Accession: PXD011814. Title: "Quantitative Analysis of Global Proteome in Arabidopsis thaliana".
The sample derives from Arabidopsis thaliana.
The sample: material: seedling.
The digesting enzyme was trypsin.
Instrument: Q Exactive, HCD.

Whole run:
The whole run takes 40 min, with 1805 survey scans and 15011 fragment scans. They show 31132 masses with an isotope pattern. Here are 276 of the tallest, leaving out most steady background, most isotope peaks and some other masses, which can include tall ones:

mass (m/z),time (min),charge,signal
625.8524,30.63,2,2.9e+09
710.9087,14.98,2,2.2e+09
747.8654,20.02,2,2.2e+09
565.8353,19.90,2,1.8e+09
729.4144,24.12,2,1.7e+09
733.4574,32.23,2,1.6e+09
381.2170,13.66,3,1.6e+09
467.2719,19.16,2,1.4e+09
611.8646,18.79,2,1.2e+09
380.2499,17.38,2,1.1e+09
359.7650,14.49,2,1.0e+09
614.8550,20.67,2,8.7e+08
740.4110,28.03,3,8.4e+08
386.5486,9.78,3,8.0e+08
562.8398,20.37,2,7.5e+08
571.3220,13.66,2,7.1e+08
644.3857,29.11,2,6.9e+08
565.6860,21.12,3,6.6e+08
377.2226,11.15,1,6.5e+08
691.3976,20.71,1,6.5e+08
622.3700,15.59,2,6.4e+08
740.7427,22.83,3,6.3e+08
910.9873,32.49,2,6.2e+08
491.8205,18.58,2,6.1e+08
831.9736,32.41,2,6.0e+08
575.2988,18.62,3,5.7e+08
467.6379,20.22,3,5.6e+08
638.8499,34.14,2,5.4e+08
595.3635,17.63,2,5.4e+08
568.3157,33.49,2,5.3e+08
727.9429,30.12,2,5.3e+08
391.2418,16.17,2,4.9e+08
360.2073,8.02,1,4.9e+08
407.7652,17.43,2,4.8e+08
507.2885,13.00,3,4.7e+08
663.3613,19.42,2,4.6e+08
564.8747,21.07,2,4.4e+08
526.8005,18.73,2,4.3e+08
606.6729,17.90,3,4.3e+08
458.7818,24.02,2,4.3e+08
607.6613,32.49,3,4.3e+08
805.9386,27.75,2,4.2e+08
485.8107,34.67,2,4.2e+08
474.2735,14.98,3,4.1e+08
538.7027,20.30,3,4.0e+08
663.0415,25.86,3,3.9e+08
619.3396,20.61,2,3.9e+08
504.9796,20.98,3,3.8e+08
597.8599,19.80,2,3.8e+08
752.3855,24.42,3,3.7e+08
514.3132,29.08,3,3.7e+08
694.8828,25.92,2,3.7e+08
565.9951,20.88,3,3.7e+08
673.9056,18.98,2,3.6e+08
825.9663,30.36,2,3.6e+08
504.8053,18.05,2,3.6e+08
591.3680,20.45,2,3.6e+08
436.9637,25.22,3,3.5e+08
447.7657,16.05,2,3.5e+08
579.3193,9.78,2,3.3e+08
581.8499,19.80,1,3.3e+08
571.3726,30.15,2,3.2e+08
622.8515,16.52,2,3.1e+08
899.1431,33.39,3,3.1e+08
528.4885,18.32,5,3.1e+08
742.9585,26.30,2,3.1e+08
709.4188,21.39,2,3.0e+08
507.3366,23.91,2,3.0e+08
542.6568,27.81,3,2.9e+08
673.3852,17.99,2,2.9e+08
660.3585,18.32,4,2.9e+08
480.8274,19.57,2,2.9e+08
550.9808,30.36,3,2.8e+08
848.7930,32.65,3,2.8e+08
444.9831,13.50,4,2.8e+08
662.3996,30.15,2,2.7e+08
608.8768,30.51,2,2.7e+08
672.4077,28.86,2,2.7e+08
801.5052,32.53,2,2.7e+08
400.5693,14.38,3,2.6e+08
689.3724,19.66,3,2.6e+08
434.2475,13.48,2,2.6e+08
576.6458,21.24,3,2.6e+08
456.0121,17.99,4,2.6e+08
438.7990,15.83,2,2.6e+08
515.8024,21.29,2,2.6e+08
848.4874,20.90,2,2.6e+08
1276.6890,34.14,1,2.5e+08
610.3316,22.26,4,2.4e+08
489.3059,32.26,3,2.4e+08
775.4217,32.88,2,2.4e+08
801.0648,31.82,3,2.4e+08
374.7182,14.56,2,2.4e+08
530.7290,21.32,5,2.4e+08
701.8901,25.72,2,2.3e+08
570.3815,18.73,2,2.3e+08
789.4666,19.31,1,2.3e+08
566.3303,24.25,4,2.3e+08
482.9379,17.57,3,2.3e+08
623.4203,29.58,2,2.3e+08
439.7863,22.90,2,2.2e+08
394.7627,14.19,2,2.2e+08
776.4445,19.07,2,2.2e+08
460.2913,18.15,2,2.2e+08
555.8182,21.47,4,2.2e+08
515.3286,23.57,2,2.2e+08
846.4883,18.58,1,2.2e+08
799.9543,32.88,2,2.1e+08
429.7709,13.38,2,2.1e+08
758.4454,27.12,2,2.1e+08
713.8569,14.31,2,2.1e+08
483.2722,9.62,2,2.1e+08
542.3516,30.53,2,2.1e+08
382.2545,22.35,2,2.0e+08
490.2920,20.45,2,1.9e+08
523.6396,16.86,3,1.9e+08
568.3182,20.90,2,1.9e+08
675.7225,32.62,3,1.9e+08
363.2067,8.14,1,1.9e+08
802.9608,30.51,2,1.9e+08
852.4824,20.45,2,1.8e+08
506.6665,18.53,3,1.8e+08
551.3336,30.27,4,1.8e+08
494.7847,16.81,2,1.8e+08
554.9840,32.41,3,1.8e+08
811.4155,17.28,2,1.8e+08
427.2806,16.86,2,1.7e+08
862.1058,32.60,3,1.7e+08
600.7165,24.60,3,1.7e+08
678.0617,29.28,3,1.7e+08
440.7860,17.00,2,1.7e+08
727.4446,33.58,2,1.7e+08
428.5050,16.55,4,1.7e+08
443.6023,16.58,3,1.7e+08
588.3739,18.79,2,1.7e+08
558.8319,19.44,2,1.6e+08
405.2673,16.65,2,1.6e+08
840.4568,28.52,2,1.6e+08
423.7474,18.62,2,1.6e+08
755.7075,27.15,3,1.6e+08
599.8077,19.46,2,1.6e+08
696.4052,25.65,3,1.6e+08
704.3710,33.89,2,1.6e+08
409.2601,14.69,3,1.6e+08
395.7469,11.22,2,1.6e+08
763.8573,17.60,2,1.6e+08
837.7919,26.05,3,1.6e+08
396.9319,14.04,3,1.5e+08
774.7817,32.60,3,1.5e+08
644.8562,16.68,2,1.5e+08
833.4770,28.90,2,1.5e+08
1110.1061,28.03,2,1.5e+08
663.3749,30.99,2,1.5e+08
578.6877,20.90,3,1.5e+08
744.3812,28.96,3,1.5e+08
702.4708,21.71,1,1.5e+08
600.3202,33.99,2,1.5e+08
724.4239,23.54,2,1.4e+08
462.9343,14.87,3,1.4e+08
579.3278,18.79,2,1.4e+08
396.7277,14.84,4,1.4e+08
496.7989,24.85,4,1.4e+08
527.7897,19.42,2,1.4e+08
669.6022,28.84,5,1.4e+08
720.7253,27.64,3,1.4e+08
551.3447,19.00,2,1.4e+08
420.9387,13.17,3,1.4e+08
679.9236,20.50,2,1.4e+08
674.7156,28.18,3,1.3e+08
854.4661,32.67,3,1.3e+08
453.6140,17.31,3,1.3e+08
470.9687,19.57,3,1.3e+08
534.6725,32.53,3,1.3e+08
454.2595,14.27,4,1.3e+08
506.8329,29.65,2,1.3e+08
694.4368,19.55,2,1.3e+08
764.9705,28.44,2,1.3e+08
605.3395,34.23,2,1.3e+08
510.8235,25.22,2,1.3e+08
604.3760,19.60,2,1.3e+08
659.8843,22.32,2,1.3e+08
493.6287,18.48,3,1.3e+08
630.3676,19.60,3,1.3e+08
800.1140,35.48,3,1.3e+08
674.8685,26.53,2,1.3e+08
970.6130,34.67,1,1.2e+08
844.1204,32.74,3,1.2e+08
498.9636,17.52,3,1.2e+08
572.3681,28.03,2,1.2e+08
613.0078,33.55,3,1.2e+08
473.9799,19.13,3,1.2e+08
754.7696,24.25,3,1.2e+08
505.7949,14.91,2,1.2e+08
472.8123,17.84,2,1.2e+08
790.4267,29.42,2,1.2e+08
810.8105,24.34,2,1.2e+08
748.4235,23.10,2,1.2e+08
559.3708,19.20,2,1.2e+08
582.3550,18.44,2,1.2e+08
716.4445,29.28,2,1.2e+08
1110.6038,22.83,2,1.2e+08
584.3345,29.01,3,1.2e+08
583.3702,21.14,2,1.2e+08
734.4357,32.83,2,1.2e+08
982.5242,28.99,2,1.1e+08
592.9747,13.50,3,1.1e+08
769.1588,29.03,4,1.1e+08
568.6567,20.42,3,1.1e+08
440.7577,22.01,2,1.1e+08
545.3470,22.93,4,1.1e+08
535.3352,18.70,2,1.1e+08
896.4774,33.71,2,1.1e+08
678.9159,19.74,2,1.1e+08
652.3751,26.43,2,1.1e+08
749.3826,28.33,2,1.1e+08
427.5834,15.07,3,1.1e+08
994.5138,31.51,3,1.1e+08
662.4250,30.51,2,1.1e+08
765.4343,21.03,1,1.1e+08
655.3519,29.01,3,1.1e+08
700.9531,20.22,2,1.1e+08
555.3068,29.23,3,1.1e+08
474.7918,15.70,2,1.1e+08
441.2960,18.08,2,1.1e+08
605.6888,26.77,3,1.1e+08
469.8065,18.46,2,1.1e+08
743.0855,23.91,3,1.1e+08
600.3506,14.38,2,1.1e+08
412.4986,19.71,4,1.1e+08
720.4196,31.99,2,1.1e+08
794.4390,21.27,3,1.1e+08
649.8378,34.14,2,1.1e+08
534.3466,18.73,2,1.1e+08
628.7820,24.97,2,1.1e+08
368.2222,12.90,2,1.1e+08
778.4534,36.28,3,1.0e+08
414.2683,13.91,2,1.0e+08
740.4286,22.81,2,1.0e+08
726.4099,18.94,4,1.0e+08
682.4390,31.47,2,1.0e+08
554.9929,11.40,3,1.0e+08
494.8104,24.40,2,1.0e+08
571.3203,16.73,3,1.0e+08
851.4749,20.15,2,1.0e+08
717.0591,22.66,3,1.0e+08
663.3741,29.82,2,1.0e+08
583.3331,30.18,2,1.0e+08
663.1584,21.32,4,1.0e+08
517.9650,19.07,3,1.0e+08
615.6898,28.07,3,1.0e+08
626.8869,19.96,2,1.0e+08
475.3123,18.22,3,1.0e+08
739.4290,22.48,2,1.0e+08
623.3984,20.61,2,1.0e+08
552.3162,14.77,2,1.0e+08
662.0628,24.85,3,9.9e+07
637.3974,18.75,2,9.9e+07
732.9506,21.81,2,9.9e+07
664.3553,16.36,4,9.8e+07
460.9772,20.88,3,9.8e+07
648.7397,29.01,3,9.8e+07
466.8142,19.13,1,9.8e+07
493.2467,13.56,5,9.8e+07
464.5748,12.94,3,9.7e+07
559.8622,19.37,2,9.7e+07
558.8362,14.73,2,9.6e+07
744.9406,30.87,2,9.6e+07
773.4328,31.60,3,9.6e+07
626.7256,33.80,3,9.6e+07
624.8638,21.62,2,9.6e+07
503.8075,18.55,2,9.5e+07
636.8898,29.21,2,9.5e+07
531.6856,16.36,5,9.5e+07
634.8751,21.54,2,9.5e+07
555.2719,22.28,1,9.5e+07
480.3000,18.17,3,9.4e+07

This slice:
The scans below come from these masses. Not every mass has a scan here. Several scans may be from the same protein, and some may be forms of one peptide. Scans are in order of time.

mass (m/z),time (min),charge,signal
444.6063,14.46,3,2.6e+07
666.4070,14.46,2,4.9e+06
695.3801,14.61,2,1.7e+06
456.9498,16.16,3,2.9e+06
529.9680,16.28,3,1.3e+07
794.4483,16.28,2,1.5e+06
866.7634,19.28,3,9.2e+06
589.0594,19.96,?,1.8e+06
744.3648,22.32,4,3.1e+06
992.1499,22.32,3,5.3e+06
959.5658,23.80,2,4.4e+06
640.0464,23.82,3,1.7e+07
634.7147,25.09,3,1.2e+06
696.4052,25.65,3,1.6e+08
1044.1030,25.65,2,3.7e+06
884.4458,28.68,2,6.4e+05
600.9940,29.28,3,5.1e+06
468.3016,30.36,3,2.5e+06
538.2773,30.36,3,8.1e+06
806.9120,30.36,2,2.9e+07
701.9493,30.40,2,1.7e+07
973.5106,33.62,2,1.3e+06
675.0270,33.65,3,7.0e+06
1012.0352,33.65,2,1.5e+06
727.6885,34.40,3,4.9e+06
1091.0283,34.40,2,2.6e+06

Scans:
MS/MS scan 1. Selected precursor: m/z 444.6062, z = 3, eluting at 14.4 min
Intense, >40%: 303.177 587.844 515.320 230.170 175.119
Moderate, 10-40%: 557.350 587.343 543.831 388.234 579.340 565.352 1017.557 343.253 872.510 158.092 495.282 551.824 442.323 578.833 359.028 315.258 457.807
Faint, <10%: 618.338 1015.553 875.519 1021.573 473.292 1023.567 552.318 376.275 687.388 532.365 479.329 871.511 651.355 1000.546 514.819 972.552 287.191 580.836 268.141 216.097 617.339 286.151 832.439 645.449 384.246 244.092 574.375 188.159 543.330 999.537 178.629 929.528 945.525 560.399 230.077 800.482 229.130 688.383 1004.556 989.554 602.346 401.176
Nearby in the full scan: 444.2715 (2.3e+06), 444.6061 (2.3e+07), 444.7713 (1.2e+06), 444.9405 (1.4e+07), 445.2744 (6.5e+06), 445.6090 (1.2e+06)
Assignment: [+229.1629]-IVDK[+229.1629]DGAR (prob. 0.99)
Ions assigned: y3 (303.18), b5^2+ (515.32), whole tag (230.17), y1 (175.12), b3 (557.35), b6^2+ (543.83), y5^2+ (388.23), b1 (343.25), y1-NH3 (158.09), y7^2+ (495.28), b2 (442.32), a1 (315.26), b4^2+ (457.81), int(DK[+229.1629]) (473.29), int(VDK[+229.1629]D) (687.39), y3-NH3 (286.15), int(DGA) (244.09), y2-NH3 (229.13), y7 (989.55), y4-NH3 (401.18)

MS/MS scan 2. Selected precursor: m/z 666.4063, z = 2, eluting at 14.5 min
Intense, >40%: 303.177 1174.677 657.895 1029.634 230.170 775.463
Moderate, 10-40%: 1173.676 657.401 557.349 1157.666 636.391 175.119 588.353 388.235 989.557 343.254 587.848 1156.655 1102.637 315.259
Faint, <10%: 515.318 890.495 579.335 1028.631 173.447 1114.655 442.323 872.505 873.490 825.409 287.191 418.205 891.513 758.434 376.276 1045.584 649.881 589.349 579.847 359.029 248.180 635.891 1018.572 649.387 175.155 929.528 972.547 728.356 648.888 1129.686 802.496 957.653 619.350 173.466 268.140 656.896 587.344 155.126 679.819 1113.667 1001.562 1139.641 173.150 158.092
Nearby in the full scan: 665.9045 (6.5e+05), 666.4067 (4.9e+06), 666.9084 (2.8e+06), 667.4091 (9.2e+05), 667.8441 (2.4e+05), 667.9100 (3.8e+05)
Same neutral mass as scan 1, at another charge and at about the same time. The peaks in common include scan 1's b1, b2, b3, b5^2+, y1, y3, y5^2+ and y7.
Assignment: [+229.1629]-IVDK[+229.1629]DGAR (prob. 0.99)
Ions assigned: y3 (303.18), prec-NH3^2+ (657.90), b5 (1029.63), whole tag (230.17), y5 (775.46), prec-H2O^2+ (657.40), b3 (557.35), y1 (175.12), y5^2+ (388.24), y7 (989.56), b1 (343.25), a1 (315.26), b5^2+ (515.32), y6 (890.50), b2 (442.32), y4 (418.21), y5-NH3 (758.43), y1-NH3 (158.09)

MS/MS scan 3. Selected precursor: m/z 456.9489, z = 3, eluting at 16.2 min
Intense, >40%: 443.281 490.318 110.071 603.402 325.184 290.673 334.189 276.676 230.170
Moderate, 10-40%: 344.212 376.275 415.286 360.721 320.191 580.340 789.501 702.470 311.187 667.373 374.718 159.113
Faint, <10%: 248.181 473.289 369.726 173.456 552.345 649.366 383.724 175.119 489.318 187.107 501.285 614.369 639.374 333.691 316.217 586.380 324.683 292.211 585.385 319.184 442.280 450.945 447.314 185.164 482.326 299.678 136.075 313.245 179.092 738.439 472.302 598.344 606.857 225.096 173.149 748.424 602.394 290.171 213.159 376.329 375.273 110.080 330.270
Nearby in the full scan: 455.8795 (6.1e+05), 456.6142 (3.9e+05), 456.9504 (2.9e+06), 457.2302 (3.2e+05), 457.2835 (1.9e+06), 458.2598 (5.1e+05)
Assignment: [+229.1629]-NVHSVINK[+229.1629] (prob. 0.99)
Ions assigned: b2 (443.28), y2 (490.32), immonium H (110.07), y3 (603.40), b4-H2O^2+ (325.18), b3^2+ (290.67), b4^2+ (334.19), whole tag (230.17), b1 (344.21), y1 (376.28), a2 (415.29), b3 (580.34), y5 (789.50), y4 (702.47), b4 (667.37), b5-H2O^2+ (374.72), int(SV-CO) (159.11), y2-NH3 (473.29), a3 (552.35), b4-H2O (649.37), b5^2+ (383.72), int(SV) (187.11), a4 (639.37), a1 (316.22), y3-NH3 (586.38), prec-H2O^3+ (450.95), int(VI-CO) (185.16), int(HS) (225.10), b5-H2O (748.42), int(VI) (213.16)

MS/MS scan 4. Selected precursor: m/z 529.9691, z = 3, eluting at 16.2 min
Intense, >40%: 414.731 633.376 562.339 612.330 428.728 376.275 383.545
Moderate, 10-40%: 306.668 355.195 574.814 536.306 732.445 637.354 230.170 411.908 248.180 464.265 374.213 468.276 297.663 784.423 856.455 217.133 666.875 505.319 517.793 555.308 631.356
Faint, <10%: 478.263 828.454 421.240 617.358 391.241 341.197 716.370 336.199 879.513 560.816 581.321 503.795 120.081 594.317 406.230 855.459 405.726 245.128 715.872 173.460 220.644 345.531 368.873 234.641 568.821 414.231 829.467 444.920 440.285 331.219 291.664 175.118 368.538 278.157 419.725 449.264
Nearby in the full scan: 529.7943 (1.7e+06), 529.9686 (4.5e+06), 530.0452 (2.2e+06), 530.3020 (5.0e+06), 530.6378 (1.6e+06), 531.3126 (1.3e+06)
Assignment: [+229.1629]-THSGPFVAGEK[+229.1629] (prob. 0.99)
Ions assigned: y4 (633.38), y3 (562.34), b4 (612.33), b6^2+ (428.73), y1 (376.28), b4^2+ (306.67), b5^2+ (355.20), y5 (732.45), whole tag (230.17), y9^3+ (374.21), b2 (468.28), b4-H2O^2+ (297.66), b6 (856.46), int(PF-CO) (217.13), y2 (505.32), b3 (555.31), b7^2+ (478.26), a6 (828.45), y6 (879.51), y9^2+ (560.82), immonium F (120.08), b4-H2O (594.32), int(PF) (245.13), b2^2+ (234.64), a2 (440.29), b1 (331.22), b3^2+ (278.16), b6-H2O^2+ (419.73)

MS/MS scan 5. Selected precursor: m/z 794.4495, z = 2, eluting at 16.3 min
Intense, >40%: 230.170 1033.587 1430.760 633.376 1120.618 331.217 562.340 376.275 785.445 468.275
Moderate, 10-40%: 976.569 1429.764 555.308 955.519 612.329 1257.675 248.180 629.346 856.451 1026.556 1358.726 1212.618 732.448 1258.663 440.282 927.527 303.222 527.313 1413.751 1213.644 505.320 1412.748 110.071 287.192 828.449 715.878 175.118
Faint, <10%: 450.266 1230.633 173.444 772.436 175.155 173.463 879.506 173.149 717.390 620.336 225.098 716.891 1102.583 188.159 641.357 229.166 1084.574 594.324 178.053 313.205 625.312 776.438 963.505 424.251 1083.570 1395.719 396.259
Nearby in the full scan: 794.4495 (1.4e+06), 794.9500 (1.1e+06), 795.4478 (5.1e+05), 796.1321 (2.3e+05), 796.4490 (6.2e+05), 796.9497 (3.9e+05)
Same neutral mass as scan 4, in a different charge state and at about the same time. Shared peaks include scan 4's b4, b6, y1, y2, y3, y4, y5 and y6.
Assignment: [+229.1629]-THSGPFVAGEK[+229.1629] (prob. 0.99)
Ions assigned: whole tag (230.17), y8 (1033.59), y4 (633.38), y9 (1120.62), b1 (331.22), y3 (562.34), y1 (376.28), prec-H2O^2+ (785.45), b2 (468.28), y7 (976.57), b3 (555.31), b7 (955.52), b4 (612.33), y10 (1257.68), y10^2+ (629.35), b6 (856.45), b8 (1026.56), b10 (1212.62), y5 (732.45), a2 (440.28), a7 (927.53), a1 (303.22), a3 (527.31), y2 (505.32), immonium H (110.07), b2-H2O (450.27), y6 (879.51), y10-H2O^2+ (620.34), int(HS) (225.10), b9 iso1 (1084.57), b4-H2O (594.32), b9 (1083.57)

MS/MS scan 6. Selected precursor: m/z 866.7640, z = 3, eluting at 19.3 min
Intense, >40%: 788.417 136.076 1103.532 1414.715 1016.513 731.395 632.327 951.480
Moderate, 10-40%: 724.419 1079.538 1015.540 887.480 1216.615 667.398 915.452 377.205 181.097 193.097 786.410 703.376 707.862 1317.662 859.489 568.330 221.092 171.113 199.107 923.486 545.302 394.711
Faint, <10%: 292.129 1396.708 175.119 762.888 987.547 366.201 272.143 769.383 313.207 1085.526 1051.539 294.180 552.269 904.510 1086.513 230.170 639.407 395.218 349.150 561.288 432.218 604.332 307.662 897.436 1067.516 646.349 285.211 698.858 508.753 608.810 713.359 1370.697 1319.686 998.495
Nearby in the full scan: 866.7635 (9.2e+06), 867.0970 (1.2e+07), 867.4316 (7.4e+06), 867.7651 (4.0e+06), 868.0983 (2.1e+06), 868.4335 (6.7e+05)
Assignment: no confident match

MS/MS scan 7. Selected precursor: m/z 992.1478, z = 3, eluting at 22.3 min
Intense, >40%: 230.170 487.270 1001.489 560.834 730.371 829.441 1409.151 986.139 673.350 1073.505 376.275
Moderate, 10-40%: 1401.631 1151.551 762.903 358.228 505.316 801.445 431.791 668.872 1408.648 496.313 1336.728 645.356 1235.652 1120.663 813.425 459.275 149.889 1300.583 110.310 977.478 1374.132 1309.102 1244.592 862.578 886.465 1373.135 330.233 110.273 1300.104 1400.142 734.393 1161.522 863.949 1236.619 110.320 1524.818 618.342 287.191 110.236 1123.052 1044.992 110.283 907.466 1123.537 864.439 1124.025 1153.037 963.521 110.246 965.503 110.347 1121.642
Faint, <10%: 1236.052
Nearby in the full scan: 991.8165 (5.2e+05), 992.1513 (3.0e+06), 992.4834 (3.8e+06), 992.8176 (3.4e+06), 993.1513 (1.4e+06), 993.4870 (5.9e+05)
Assignment: [+229.1629]-GAEWGVGDC[+57.0215]STTGMTDEEK[+229.1629]EK[+229.1629] (prob. 0.99)
Ions assigned: whole tag (230.17), b3 (487.27), b8 (1001.49), y5^2+ (560.83), b5 (730.37), b6 (829.44), prec-H2O^3+ (986.14), b4 (673.35), y15^2+ (1073.51), y1 (376.28), y17^2+ (1151.55), y9^2+ (762.90), b2 (358.23), y2 (505.32), a6 (801.45), y3^2+ (431.79), y7^2+ (668.87), y4^2+ (496.31), y7 (1336.73), a4 (645.36), y5 (1120.66), y10^2+ (813.43), a3 (459.28), y19-NH3^2+ (1300.58), y19^2+ (1309.10), y18^2+ (1244.59), y3 (862.58), b7 (886.47), a2 (330.23), b20^2+ (1300.10), y8^2+ (734.39), b9 (1161.52), y11^2+ (863.95), y6^2+ (618.34), b1 (287.19), y16^2+ (1123.05), y14^2+ (1044.99), y12^2+ (907.47)

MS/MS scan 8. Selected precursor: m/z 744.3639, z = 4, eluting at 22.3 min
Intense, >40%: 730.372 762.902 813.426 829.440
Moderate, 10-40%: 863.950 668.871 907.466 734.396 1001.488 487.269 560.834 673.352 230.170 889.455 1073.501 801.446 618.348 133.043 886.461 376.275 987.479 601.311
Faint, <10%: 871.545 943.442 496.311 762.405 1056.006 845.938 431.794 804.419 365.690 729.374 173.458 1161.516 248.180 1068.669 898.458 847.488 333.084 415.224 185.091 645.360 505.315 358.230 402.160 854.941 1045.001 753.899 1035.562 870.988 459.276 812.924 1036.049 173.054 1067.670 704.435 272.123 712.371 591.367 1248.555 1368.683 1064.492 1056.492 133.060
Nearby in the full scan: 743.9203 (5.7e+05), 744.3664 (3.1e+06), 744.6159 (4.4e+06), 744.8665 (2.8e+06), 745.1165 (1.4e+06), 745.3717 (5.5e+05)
Same neutral mass as scan 7, at another charge and at about the same time. Recurring here: scan 7's y7^2+, y8^2+, y9^2+, y10^2+, y11^2+, y12^2+, y14^2+ and y15^2+.
Assignment: [+229.1629]-GAEWGVGDC[+57.0215]STTGMTDEEK[+229.1629]EK[+229.1629] (prob. 0.99)
Ions assigned: b5 (730.37), y9^2+ (762.90), y10^2+ (813.43), b6 (829.44), y11^2+ (863.95), y7^2+ (668.87), y12^2+ (907.47), y8^2+ (734.40), b8 (1001.49), b3 (487.27), y5^2+ (560.83), b4 (673.35), whole tag (230.17), y15^2+ (1073.50), a6 (801.45), y6^2+ (618.35), immonium C(cam) (133.04), b7 (886.46), y1 (376.28), y13^2+ (987.48), y4^2+ (496.31), y3^2+ (431.79), y10-H2O^2+ (804.42), b9 (1161.52), y12-H2O^2+ (898.46), int(GDC[+57.0215]) (333.08), a4 (645.36), y2 (505.32), b2 (358.23), y11-H2O^2+ (854.94), y14^2+ (1045.00), y9-H2O^2+ (753.90), a3 (459.28), int(GD) (173.05), int(VGD) (272.12), b5-H2O (712.37), b10 (1248.56), y15-H2O^2+ (1064.49)

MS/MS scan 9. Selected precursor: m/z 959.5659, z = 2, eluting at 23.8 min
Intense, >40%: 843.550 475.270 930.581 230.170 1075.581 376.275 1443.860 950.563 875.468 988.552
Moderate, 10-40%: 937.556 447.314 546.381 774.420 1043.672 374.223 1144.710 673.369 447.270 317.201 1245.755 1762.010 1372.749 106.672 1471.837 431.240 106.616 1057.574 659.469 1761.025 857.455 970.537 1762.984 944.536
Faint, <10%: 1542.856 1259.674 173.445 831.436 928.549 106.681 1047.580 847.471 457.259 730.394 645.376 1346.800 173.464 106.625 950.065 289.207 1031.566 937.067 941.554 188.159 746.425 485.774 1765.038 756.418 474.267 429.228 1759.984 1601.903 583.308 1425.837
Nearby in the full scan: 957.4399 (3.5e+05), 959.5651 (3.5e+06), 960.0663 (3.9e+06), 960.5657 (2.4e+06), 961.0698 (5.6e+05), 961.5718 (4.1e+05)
Assignment: [+229.1629]-SGTPTTTLSPSLVAK[+229.1629] (prob. 0.99)
Ions assigned: y6 (843.55), b3 (475.27), y7 (930.58), whole tag (230.17), b9 (1075.58), y1 (376.28), y12 (1443.86), prec-H2O^2+ (950.56), b7 (875.47), b8 (988.55), y2 (447.31), y3 (546.38), b6 (774.42), y8 (1043.67), b2 (374.22), y9 (1144.71), b5 (673.37), a3 (447.27), b1 (317.20), y10 (1245.76), b12 (1372.75), b9-H2O (1057.57), y4 (659.47), b7-H2O (857.46), b8-H2O (970.54), b14 (1542.86), b11 (1259.67), a7 (847.47), b3-H2O (457.26), a5 (645.38), y11 (1346.80), a1 (289.21), a6 (746.43), y12-H2O (1425.84)

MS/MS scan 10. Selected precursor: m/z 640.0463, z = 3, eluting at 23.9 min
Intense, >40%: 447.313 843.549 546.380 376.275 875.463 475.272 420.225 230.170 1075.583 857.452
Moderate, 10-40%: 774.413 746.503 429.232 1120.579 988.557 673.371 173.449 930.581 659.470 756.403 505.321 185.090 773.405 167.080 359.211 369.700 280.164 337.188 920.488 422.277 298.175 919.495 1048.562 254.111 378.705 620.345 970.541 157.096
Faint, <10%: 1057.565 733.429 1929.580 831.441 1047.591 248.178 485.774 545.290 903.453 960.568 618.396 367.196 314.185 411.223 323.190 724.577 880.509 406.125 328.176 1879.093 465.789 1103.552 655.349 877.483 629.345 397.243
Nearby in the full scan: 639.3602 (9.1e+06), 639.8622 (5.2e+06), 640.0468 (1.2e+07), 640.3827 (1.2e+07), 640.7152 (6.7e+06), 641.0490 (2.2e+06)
The same neutral mass as scan 9, at another charge and at about the same time. Shared peaks include that scan's b8, b9, y1, y2, y3, y4, y6 and y7.
Assignment: [+229.1629]-SGTPTTTLSPSLVAK[+229.1629] (prob. 0.99)
Ions assigned: y2 (447.31), y6 (843.55), y3 (546.38), y1 (376.28), b7 (875.46), b3 (475.27), whole tag (230.17), b9 (1075.58), b7-H2O (857.45), b6 (774.41), y5 (746.50), b8 (988.56), b5 (673.37), y7 (930.58), y4 (659.47), b6-H2O (756.40), int(SP) (185.09), int(SP-H2O) (167.08), int(LSP-H2O) (280.16), y6^2+ (422.28), int(LSP) (298.18), b8-H2O (970.54), int(SP-CO) (157.10), b9-H2O (1057.57), a9 (1047.59), y7^2+ (465.79), int(PSLV) (397.24)

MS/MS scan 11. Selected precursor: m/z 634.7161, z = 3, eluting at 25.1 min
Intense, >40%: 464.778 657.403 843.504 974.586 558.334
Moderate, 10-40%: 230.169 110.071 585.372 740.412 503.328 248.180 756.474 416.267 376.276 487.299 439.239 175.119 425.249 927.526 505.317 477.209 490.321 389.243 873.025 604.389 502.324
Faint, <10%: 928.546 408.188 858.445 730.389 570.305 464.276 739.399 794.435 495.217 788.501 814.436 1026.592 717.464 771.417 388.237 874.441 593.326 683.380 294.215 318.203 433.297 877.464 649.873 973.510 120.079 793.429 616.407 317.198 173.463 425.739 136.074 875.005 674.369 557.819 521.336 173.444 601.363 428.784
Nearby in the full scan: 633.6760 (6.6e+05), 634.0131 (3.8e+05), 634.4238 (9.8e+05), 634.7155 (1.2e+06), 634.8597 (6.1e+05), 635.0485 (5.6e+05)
Assignment: [+229.1629]-K[+229.1629]PEN[+0.9840]WALVEK[+229.1629] (prob. 0.98)
Ions assigned: b4^2+ (464.78), y6 (974.59), whole tag (230.17), y1 (376.28), y2-H2O (487.30), y9^3+ (439.24), y2 (505.32), y3 (604.39), b4 (928.55), y5 (788.50), y4 (717.46), b6^2+ (593.33), b1^2+ (294.22), b7^2+ (649.87), b5^2+ (557.82)

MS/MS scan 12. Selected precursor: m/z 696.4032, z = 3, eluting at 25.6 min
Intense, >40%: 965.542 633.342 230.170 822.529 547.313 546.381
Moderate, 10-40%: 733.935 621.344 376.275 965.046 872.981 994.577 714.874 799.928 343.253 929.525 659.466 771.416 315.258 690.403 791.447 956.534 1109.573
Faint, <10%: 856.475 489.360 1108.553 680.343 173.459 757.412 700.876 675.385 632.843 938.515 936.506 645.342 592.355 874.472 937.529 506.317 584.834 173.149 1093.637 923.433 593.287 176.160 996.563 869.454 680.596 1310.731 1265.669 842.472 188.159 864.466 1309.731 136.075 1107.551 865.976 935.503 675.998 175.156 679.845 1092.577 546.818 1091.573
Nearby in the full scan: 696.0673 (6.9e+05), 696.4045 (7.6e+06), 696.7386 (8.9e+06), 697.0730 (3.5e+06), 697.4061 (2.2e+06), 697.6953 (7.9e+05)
Assignment: [+229.1629]-IYDK[+229.1629]DGDYIGIK[+229.1629] (prob. 0.99)
Ions assigned: b7^2+ (633.34), whole tag (230.17), y5 (822.53), b5^2+ (547.31), y3 (546.38), y9^2+ (733.94), b3 (621.34), y1 (376.28), y11^2+ (872.98), y7 (994.58), b8^2+ (714.87), b10^2+ (799.93), b1 (343.25), y4 (659.47), b9^2+ (771.42), a1 (315.26), prec-H2O^3+ (690.40), y10^2+ (791.45), b11^2+ (856.48), y2 (489.36), int(DK[+229.1629]DG) (645.34), b2 (506.32), b5 (1093.64), b7 (1265.67), y11-NH3^2+ (864.47), immonium Y (136.08), y8-NH3 (1092.58)

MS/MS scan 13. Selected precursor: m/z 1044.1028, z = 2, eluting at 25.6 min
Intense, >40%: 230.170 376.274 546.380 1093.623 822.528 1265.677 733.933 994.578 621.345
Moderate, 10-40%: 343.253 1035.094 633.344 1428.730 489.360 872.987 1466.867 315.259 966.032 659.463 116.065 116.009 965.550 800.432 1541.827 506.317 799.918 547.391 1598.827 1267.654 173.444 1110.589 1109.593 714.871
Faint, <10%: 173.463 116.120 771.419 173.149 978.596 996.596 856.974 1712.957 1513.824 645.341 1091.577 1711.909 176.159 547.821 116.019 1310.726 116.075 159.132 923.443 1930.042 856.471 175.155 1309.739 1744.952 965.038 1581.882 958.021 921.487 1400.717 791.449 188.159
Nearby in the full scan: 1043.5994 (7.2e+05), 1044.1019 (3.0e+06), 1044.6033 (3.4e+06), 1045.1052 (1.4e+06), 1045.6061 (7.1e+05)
Same neutral mass as scan 12, in a different charge state and at about the same time. Recurring here: that scan's y2, y3, y4, y5, y7, y9^2+, y10^2+ and y11^2+.
Assignment: [+229.1629]-IYDK[+229.1629]DGDYIGIK[+229.1629] (prob. 0.99)
Ions assigned: whole tag (230.17), y1 (376.27), y3 (546.38), b5 (1093.62), y5 (822.53), b7 (1265.68), y9^2+ (733.93), y7 (994.58), b3 (621.35), b1 (343.25), prec-H2O^2+ (1035.09), b7^2+ (633.34), b8 (1428.73), y2 (489.36), y11^2+ (872.99), y9 (1466.87), a1 (315.26), y4 (659.46), b9 (1541.83), b2 (506.32), b10^2+ (799.92), b10 (1598.83), y8 iso1 (1110.59), y8 (1109.59), b8^2+ (714.87), b9^2+ (771.42), b4 (978.60), b11^2+ iso1 (856.97), a9 (1513.82), int(DK[+229.1629]DG) (645.34), y8-H2O (1091.58), b11 (1711.91), b11^2+ (856.47), y11 (1744.95), y10 (1581.88), y10^2+ (791.45)

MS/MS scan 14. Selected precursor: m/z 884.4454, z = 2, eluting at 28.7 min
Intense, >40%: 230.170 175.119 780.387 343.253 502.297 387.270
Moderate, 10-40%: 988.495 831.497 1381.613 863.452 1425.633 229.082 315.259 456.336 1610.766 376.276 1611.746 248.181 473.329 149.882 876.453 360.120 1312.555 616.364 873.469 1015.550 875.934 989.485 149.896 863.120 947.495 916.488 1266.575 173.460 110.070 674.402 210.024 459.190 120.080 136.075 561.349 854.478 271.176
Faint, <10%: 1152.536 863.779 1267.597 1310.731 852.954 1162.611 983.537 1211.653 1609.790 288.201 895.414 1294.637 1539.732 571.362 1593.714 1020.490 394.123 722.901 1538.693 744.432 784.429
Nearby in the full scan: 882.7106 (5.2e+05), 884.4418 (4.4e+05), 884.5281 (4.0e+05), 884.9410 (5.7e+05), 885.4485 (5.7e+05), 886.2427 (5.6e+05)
Assignment: [+229.1629]-LLC[+57.0215]QEDYDDVLR (prob. 0.99)
Ions assigned: whole tag (230.17), y1 (175.12), y6 (780.39), b1 (343.25), y4 (502.30), y3 (387.27), b6 (988.50), b9 (1381.61), y11 (1425.63), a1 (315.26), b2 (456.34), y10 (1312.56), b3 (616.36), b5 (873.47), prec-NH3^2+ (875.93), b8 (1266.58), immonium Y (136.08), y2-NH3 (271.18), y2 (288.20), y7 (895.41), int(DYD) (394.12), b4 (744.43)

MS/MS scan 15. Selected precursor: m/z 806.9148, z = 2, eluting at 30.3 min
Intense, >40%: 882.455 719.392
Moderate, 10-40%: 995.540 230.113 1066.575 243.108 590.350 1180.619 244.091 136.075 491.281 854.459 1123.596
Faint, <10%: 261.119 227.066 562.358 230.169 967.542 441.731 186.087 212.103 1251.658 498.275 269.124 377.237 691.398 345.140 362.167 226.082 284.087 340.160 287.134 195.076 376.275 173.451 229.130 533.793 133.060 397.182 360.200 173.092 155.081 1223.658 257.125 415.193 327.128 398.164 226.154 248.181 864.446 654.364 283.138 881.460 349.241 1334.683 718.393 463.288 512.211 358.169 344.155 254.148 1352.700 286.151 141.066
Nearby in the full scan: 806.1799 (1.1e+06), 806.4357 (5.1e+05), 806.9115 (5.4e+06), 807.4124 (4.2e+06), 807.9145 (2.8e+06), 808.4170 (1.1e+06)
Assignment: [+229.1629]-FNVEYIAGGATQN (prob. 0.99)
Ions assigned: b5 (882.46), b4 (719.39), b6 (995.54), int(TQ) (230.11), b7 (1066.58), y2-H2O (243.11), b3 (590.35), b9 (1180.62), y2-NH3 (244.09), immonium Y (136.08), b2 (491.28), a5 (854.46), b8 (1123.60), y2 (261.12), a3 (562.36), whole tag (230.17), a6 (967.54), int(AGG) (186.09), int(TQ-H2O) (212.10), b10 (1251.66), b1 (377.24), a4 (691.40), y3-NH3 (345.14), y3 (362.17), int(GGAT) (287.13), y1 (133.06), int(AT) (173.09), int(AT-H2O) (155.08), a10 (1223.66), int(AGGA) (257.13), y4-H2O (415.19), b5-H2O (864.45), a1 (349.24), b11-H2O (1334.68), a2 (463.29), int(GATQ) (358.17), y3-H2O (344.16), b11 (1352.70)

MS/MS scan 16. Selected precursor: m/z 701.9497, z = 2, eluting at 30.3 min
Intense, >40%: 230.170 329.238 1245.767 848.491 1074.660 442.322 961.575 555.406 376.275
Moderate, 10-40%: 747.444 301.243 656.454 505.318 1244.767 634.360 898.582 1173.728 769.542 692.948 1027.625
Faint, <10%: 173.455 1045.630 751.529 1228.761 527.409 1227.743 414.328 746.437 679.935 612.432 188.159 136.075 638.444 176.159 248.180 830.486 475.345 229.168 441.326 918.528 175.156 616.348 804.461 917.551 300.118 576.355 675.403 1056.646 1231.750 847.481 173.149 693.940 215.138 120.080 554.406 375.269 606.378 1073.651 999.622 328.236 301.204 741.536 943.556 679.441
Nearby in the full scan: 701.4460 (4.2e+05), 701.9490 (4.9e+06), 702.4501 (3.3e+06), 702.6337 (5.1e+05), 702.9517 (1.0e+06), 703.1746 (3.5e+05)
Assignment: [+229.1629]-VLLTLEEK[+229.1629] (prob. 0.99)
Ions assigned: whole tag (230.17), b1 (329.24), y5 (848.49), y7 (1074.66), b2 (442.32), y6 (961.58), b3 (555.41), y1 (376.28), y4 (747.44), a1 (301.24), b4 (656.45), y2 (505.32), y3 (634.36), b6 (898.58), b5 (769.54), prec-H2O^2+ (692.95), b7 (1027.63), b5-H2O (751.53), a3 (527.41), a2 (414.33), b4-H2O (638.44), y5-H2O (830.49), y3-H2O (616.35), y7-H2O (1056.65), int(LT) (215.14), a7 (999.62), y6-H2O (943.56)

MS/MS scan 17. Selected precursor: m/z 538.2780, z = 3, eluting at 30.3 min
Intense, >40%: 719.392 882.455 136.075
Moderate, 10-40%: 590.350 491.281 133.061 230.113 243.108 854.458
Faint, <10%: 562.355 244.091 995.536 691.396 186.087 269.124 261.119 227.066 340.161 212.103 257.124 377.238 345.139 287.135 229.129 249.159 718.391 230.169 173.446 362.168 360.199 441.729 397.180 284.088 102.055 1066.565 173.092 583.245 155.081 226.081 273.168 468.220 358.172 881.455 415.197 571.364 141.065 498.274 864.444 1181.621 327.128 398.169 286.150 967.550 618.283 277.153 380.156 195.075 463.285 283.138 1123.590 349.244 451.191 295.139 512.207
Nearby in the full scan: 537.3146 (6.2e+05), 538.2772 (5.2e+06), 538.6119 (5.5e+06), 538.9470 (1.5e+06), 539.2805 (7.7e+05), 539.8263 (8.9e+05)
The same neutral mass as scan 15, at another charge and at about the same time. Recurring here: scan 15's b3, b4, b5, b6, b8, y1, y2 and y3.
Assignment: [+229.1629]-FNVEYIAGGATQN (prob. 0.99)
Ions assigned: b4 (719.39), b5 (882.46), immonium Y (136.08), b3 (590.35), b2 (491.28), y1 (133.06), int(TQ) (230.11), y2-H2O (243.11), a5 (854.46), a3 (562.36), y2-NH3 (244.09), b6 (995.54), a4 (691.40), int(AGG) (186.09), y2 (261.12), int(TQ-H2O) (212.10), int(AGGA) (257.12), b1 (377.24), y3-NH3 (345.14), int(GGAT) (287.14), int(YI-CO) (249.16), whole tag (230.17), y3 (362.17), immonium E (102.06), int(AT) (173.09), int(AT-H2O) (155.08), int(GATQ) (358.17), y4-H2O (415.20), b5-H2O (864.44), a6 (967.55), y7 (618.28), int(YI) (277.15), a2 (463.29), b8 (1123.59), a1 (349.24)

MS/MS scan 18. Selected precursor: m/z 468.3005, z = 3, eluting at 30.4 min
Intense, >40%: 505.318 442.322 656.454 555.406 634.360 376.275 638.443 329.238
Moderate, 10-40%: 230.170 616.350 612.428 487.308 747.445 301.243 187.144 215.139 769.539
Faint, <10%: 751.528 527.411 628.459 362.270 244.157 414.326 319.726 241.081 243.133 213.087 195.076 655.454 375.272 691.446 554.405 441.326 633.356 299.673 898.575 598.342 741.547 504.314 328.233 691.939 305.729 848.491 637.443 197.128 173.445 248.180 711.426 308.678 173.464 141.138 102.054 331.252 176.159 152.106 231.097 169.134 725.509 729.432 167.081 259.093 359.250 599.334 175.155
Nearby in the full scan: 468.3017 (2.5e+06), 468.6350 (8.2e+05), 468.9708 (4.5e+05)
The same neutral mass as scan 16, at another charge and at about the same time. The peaks in common include that scan's b4, b5, b6, y1, y2, y3, y4 and y5.
Assignment: [+229.1629]-VLLTLEEK[+229.1629] (prob. 0.99)
Ions assigned: y2 (505.32), b2 (442.32), b4 (656.45), b3 (555.41), y3 (634.36), y1 (376.28), b4-H2O (638.44), b1 (329.24), whole tag (230.17), y3-H2O (616.35), y2-H2O (487.31), y4 (747.45), a1 (301.24), int(LT-CO) (187.14), int(LT) (215.14), b5 (769.54), b5-H2O (751.53), a3 (527.41), a4 (628.46), y2-H2O^2+ (244.16), a2 (414.33), int(EE-H2O) (241.08), int(LE) (243.13), b6 (898.58), a5 (741.55), y5 (848.49), int(LT-H2O) (197.13), y3-H2O^2+ (308.68), immonium E (102.05), int(EE-CO) (231.10), y4-H2O (729.43), int(EE) (259.09), y1-NH3 (359.25)

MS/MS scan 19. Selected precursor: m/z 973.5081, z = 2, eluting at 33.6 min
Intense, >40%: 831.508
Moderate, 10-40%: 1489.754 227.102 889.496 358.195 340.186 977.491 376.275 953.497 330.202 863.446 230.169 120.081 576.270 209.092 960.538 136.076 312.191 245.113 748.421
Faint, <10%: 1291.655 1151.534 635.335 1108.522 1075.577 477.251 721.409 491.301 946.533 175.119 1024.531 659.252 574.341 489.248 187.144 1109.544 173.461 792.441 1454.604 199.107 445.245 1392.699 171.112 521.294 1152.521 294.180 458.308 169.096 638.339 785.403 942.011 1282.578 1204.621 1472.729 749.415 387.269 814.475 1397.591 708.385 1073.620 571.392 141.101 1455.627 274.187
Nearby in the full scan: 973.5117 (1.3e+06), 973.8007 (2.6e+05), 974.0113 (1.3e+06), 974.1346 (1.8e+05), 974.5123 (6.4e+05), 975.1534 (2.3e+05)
Assignment: [+42.0106]-TTIVPTSEEDPYLAIVR (prob. 0.99)
Ions assigned: y7 (831.51), y13 (1489.75), b2-H2O (227.10), b3 (358.20), b3-H2O (340.19), a3 (330.20), immonium Y (136.08), b2 (245.11), y11 (1291.66), y9 (1075.58), y8 (946.53), y1 (175.12), int(PTSEED) (659.25), int(PT) (199.11), int(PYLA) (445.25), y12 (1392.70), int(PT-CO) (171.11), y4 (458.31), y10 (1204.62), y13-NH3 (1472.73), y3 (387.27), y7-NH3 (814.48), y5 (571.39), y2 (274.19)

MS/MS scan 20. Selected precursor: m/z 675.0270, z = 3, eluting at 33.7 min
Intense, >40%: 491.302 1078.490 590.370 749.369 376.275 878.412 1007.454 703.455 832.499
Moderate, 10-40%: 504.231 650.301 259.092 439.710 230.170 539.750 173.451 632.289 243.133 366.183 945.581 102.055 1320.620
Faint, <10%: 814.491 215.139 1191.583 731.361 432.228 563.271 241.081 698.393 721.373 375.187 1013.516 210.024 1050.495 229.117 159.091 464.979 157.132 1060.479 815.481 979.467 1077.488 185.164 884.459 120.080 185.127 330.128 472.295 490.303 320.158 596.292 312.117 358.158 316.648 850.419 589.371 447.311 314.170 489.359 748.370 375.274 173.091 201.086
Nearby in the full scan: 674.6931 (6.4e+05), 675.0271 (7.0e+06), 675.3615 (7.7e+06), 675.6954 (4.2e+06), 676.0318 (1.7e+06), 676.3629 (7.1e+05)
Assignment: [+229.1629]-SDMSVEEAIELVDK[+229.1629] (prob. 0.99)
Ions assigned: y2 (491.30), b8 (1078.49), y3 (590.37), b5 (749.37), y1 (376.28), b6 (878.41), b7 (1007.45), y4 (703.46), y5 (832.50), b4 (650.30), int(EE) (259.09), whole tag (230.17), b4-H2O (632.29), int(IE) (243.13), y6 (945.58), immonium E (102.06), b10 (1320.62), y5-H2O (814.49), int(IE-CO) (215.14), b9 (1191.58), b5-H2O (731.36), b2 (432.23), b3 (563.27), int(EE-H2O) (241.08), a5 (721.37), a8 (1050.50), int(VE) (229.12), int(AI-CO) (157.13), b8-H2O (1060.48), int(AI) (185.13), int(EEA) (330.13), int(EEA-H2O) (312.12), int(VEE) (358.16), a6 (850.42), int(EAI) (314.17), int(EA-CO) (173.09), int(EA) (201.09)

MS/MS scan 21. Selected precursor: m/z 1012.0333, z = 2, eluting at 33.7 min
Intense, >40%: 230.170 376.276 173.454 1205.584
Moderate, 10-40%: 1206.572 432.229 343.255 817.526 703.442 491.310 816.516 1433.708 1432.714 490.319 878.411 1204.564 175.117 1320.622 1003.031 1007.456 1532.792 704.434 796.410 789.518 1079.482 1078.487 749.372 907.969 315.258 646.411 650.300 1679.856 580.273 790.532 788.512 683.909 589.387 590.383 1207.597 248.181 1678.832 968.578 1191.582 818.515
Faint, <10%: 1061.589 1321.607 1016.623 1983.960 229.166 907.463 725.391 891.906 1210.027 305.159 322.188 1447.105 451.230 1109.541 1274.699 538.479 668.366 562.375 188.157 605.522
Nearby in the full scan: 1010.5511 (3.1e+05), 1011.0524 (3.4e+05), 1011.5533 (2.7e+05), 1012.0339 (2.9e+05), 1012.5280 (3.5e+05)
Same neutral mass as scan 20, in a different charge state and at about the same time. The peaks in common include scan 20's b6, b7, b8, b9, b10, y1, y2 and y4.
Assignment: [+229.1629]-SDMSVEEAIELVDK[+229.1629] (prob. 0.99)
Ions assigned: whole tag (230.17), y1 (376.28), b2 (432.23), y4 (703.44), y2 (491.31), b11 (1433.71), b6 (878.41), b10 (1320.62), prec-H2O^2+ (1003.03), b7 (1007.46), b12 (1532.79), b8 iso1 (1079.48), b8 (1078.49), b5 (749.37), b4 (650.30), b9 (1191.58), y7 (1016.62), y9 (1274.70)

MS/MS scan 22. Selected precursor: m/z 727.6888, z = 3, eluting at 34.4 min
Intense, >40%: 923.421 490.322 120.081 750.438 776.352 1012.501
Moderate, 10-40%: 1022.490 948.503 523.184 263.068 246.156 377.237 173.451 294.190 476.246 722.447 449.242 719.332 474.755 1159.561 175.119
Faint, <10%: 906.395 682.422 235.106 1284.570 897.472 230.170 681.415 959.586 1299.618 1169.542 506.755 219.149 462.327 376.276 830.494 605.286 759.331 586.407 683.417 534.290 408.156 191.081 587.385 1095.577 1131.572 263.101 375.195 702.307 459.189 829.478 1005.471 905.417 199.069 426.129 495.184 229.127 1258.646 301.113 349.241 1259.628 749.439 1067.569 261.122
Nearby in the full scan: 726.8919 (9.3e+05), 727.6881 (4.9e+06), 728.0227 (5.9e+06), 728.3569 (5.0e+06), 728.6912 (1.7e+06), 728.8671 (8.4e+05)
Assignment: [+229.1629]-FLPYM[+15.9949]DFVFGNETEAR (prob. 0.99)
Ions assigned: y8 (923.42), b2 (490.32), immonium F (120.08), b4 (750.44), y7 (776.35), b6 (1012.50), y9 (1022.49), b6-CH4SO (948.50), int(PYM[+15.9949]D) (523.18), int(M[+15.9949]D) (263.07), y2 (246.16), b1 (377.24), y4 (476.25), a4 (722.45), y6 (719.33), b7 (1159.56), y1 (175.12), y8-NH3 (906.40), int(DF-CO) (235.11), b5 (897.47), whole tag (230.17), a2 (462.33), y5 (605.29), y7-NH3 (759.33), int(PYM[+15.9949]) (408.16), b7-CH4SO (1095.58), a7 (1131.57), int(DF) (263.10), y3 (375.20), y6-NH3 (702.31), y9-NH3 (1005.47), y8-H2O (905.42), y2-NH3 (229.13), b8 (1258.65), int(GNE) (301.11), a1 (349.24), int(PY) (261.12)

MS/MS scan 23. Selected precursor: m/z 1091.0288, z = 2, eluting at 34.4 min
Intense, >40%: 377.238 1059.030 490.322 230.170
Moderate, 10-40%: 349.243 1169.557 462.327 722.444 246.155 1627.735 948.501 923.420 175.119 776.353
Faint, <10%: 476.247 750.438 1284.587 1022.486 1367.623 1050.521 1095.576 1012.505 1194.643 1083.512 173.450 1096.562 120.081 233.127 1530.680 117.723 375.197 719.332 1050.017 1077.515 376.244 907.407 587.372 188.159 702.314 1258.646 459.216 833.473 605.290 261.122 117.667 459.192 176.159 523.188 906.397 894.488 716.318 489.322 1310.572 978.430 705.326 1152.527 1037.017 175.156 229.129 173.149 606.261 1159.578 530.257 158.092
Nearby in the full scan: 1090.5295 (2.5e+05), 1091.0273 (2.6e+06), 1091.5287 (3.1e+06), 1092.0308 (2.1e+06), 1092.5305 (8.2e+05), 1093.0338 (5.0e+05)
Same neutral mass as scan 22, in a different charge state and at about the same time. Recurring here: that scan's y2, y3, y4, y5, y6, y7, y8 and y9.
Assignment: [+229.1629]-FLPYM[+15.9949]DFVFGNETEAR (prob. 0.99)
Ions assigned: b1 (377.24), prec-CH4SO^2+ (1059.03), b2 (490.32), whole tag (230.17), a1 (349.24), y10 (1169.56), a2 (462.33), a4 (722.44), y2 (246.16), y14-CH4SO (1627.74), b6-CH4SO (948.50), y8 (923.42), y1 (175.12), y7 (776.35), y4 (476.25), b4 (750.44), y11 (1284.59), y9 (1022.49), y12-CH4SO (1367.62), b7-CH4SO (1095.58), b6 (1012.51), b8-CH4SO (1194.64), immonium F (120.08), int(PY-CO) (233.13), y13-CH4SO (1530.68), y3 (375.20), y6 (719.33), b3 (587.37), y6-NH3 (702.31), b8 (1258.65), y4-NH3 (459.22), b5-CH4SO (833.47), y5 (605.29), int(PY) (261.12), int(PYM[+15.9949]D) (523.19), y8-NH3 (906.40), y12^2+ (716.32), y10-NH3 (1152.53), y2-NH3 (229.13), b7 (1159.58), y1-NH3 (158.09)

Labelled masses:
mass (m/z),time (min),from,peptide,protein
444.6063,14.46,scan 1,[+229.1629]-IVDK[+229.1629]DGAR,PBD2 (or a close relative)
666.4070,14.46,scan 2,[+229.1629]-IVDK[+229.1629]DGAR,PBD2 (or a close relative)
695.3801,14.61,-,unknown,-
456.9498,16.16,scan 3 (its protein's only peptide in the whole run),[+229.1629]-NVHSVINK[+229.1629],hypothetical protein (A0A7G2FDM0) (rests on one peptide)
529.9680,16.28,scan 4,[+229.1629]-THSGPFVAGEK[+229.1629],DHAR2
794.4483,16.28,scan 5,[+229.1629]-THSGPFVAGEK[+229.1629],DHAR2
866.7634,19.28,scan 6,unknown,-
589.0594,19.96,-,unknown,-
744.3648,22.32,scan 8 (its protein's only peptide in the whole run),[+229.1629]-GAEWGVGDC[+57.0215]STTGMTDEEK[+229.1629]EK[+229.1629],Uncharacterized protein (A0A654ET57) (rests on one peptide)
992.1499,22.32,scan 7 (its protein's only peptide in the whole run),[+229.1629]-GAEWGVGDC[+57.0215]STTGMTDEEK[+229.1629]EK[+229.1629],Uncharacterized protein (A0A654ET57) (rests on one peptide)
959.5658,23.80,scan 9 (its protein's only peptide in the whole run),[+229.1629]-SGTPTTTLSPSLVAK[+229.1629],TIC22 (rests on one peptide)
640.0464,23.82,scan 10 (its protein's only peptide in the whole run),[+229.1629]-SGTPTTTLSPSLVAK[+229.1629],TIC22 (rests on one peptide)
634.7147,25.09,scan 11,[+229.1629]-K[+229.1629]PEN[+0.9840]WALVEK[+229.1629],adenosine kinase (A0A7G2F5E9) (or a close relative)
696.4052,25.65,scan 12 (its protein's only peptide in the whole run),[+229.1629]-IYDK[+229.1629]DGDYIGIK[+229.1629],PLAT1 (rests on one peptide)
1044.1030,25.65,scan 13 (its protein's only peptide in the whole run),[+229.1629]-IYDK[+229.1629]DGDYIGIK[+229.1629],PLAT1 (rests on one peptide)
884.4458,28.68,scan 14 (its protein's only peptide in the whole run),[+229.1629]-LLC[+57.0215]QEDYDDVLR,CPK12 (rests on one peptide)
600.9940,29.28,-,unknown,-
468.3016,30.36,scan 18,[+229.1629]-VLLTLEEK[+229.1629],DHAR2
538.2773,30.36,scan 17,[+229.1629]-FNVEYIAGGATQN,adenosine kinase (A0A7G2F5E9) (or a close relative)
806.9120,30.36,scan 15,[+229.1629]-FNVEYIAGGATQN,adenosine kinase (A0A7G2F5E9) (or a close relative)
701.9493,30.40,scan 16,[+229.1629]-VLLTLEEK[+229.1629],DHAR2
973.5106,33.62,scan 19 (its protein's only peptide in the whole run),[+42.0106]-TTIVPTSEEDPYLAIVR,Eukaryotic translation initiation factor 3 subunit M (A0A7G2F7U5) (rests on one peptide)
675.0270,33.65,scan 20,[+229.1629]-SDMSVEEAIELVDK[+229.1629],PBD2 (or a close relative)
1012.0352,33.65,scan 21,[+229.1629]-SDMSVEEAIELVDK[+229.1629],PBD2 (or a close relative)
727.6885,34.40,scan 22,[+229.1629]-FLPYM[+15.9949]DFVFGNETEAR,adenosine kinase (A0A7G2F5E9)
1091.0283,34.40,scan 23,[+229.1629]-FLPYM[+15.9949]DFVFGNETEAR,adenosine kinase (A0A7G2F5E9)

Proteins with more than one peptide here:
- Scans 1, 2, 20 and 21: 2 peptides of Proteasome subunit beta type-2-B (PBD2, O24633). These scans cover residues 148-161 and 181-188 of its 199 residues. Each could also come from a close relative.
- Scans 4, 5, 16 and 18: 2 peptides of Glutathione S-transferase DHAR2 (DHAR2, Q9FRL8). These scans cover residues 26-33 and 136-146 of its 213 residues.
- Scans 11, 15, 17, 22 and 23: 3 peptides of adenosine kinase (AT9943_LOCUS18202, A0A7G2F5E9). These scans cover residues 418-430, 512-521 and 573-588 of its 700 residues. 2 of the peptides could also come from a close relative.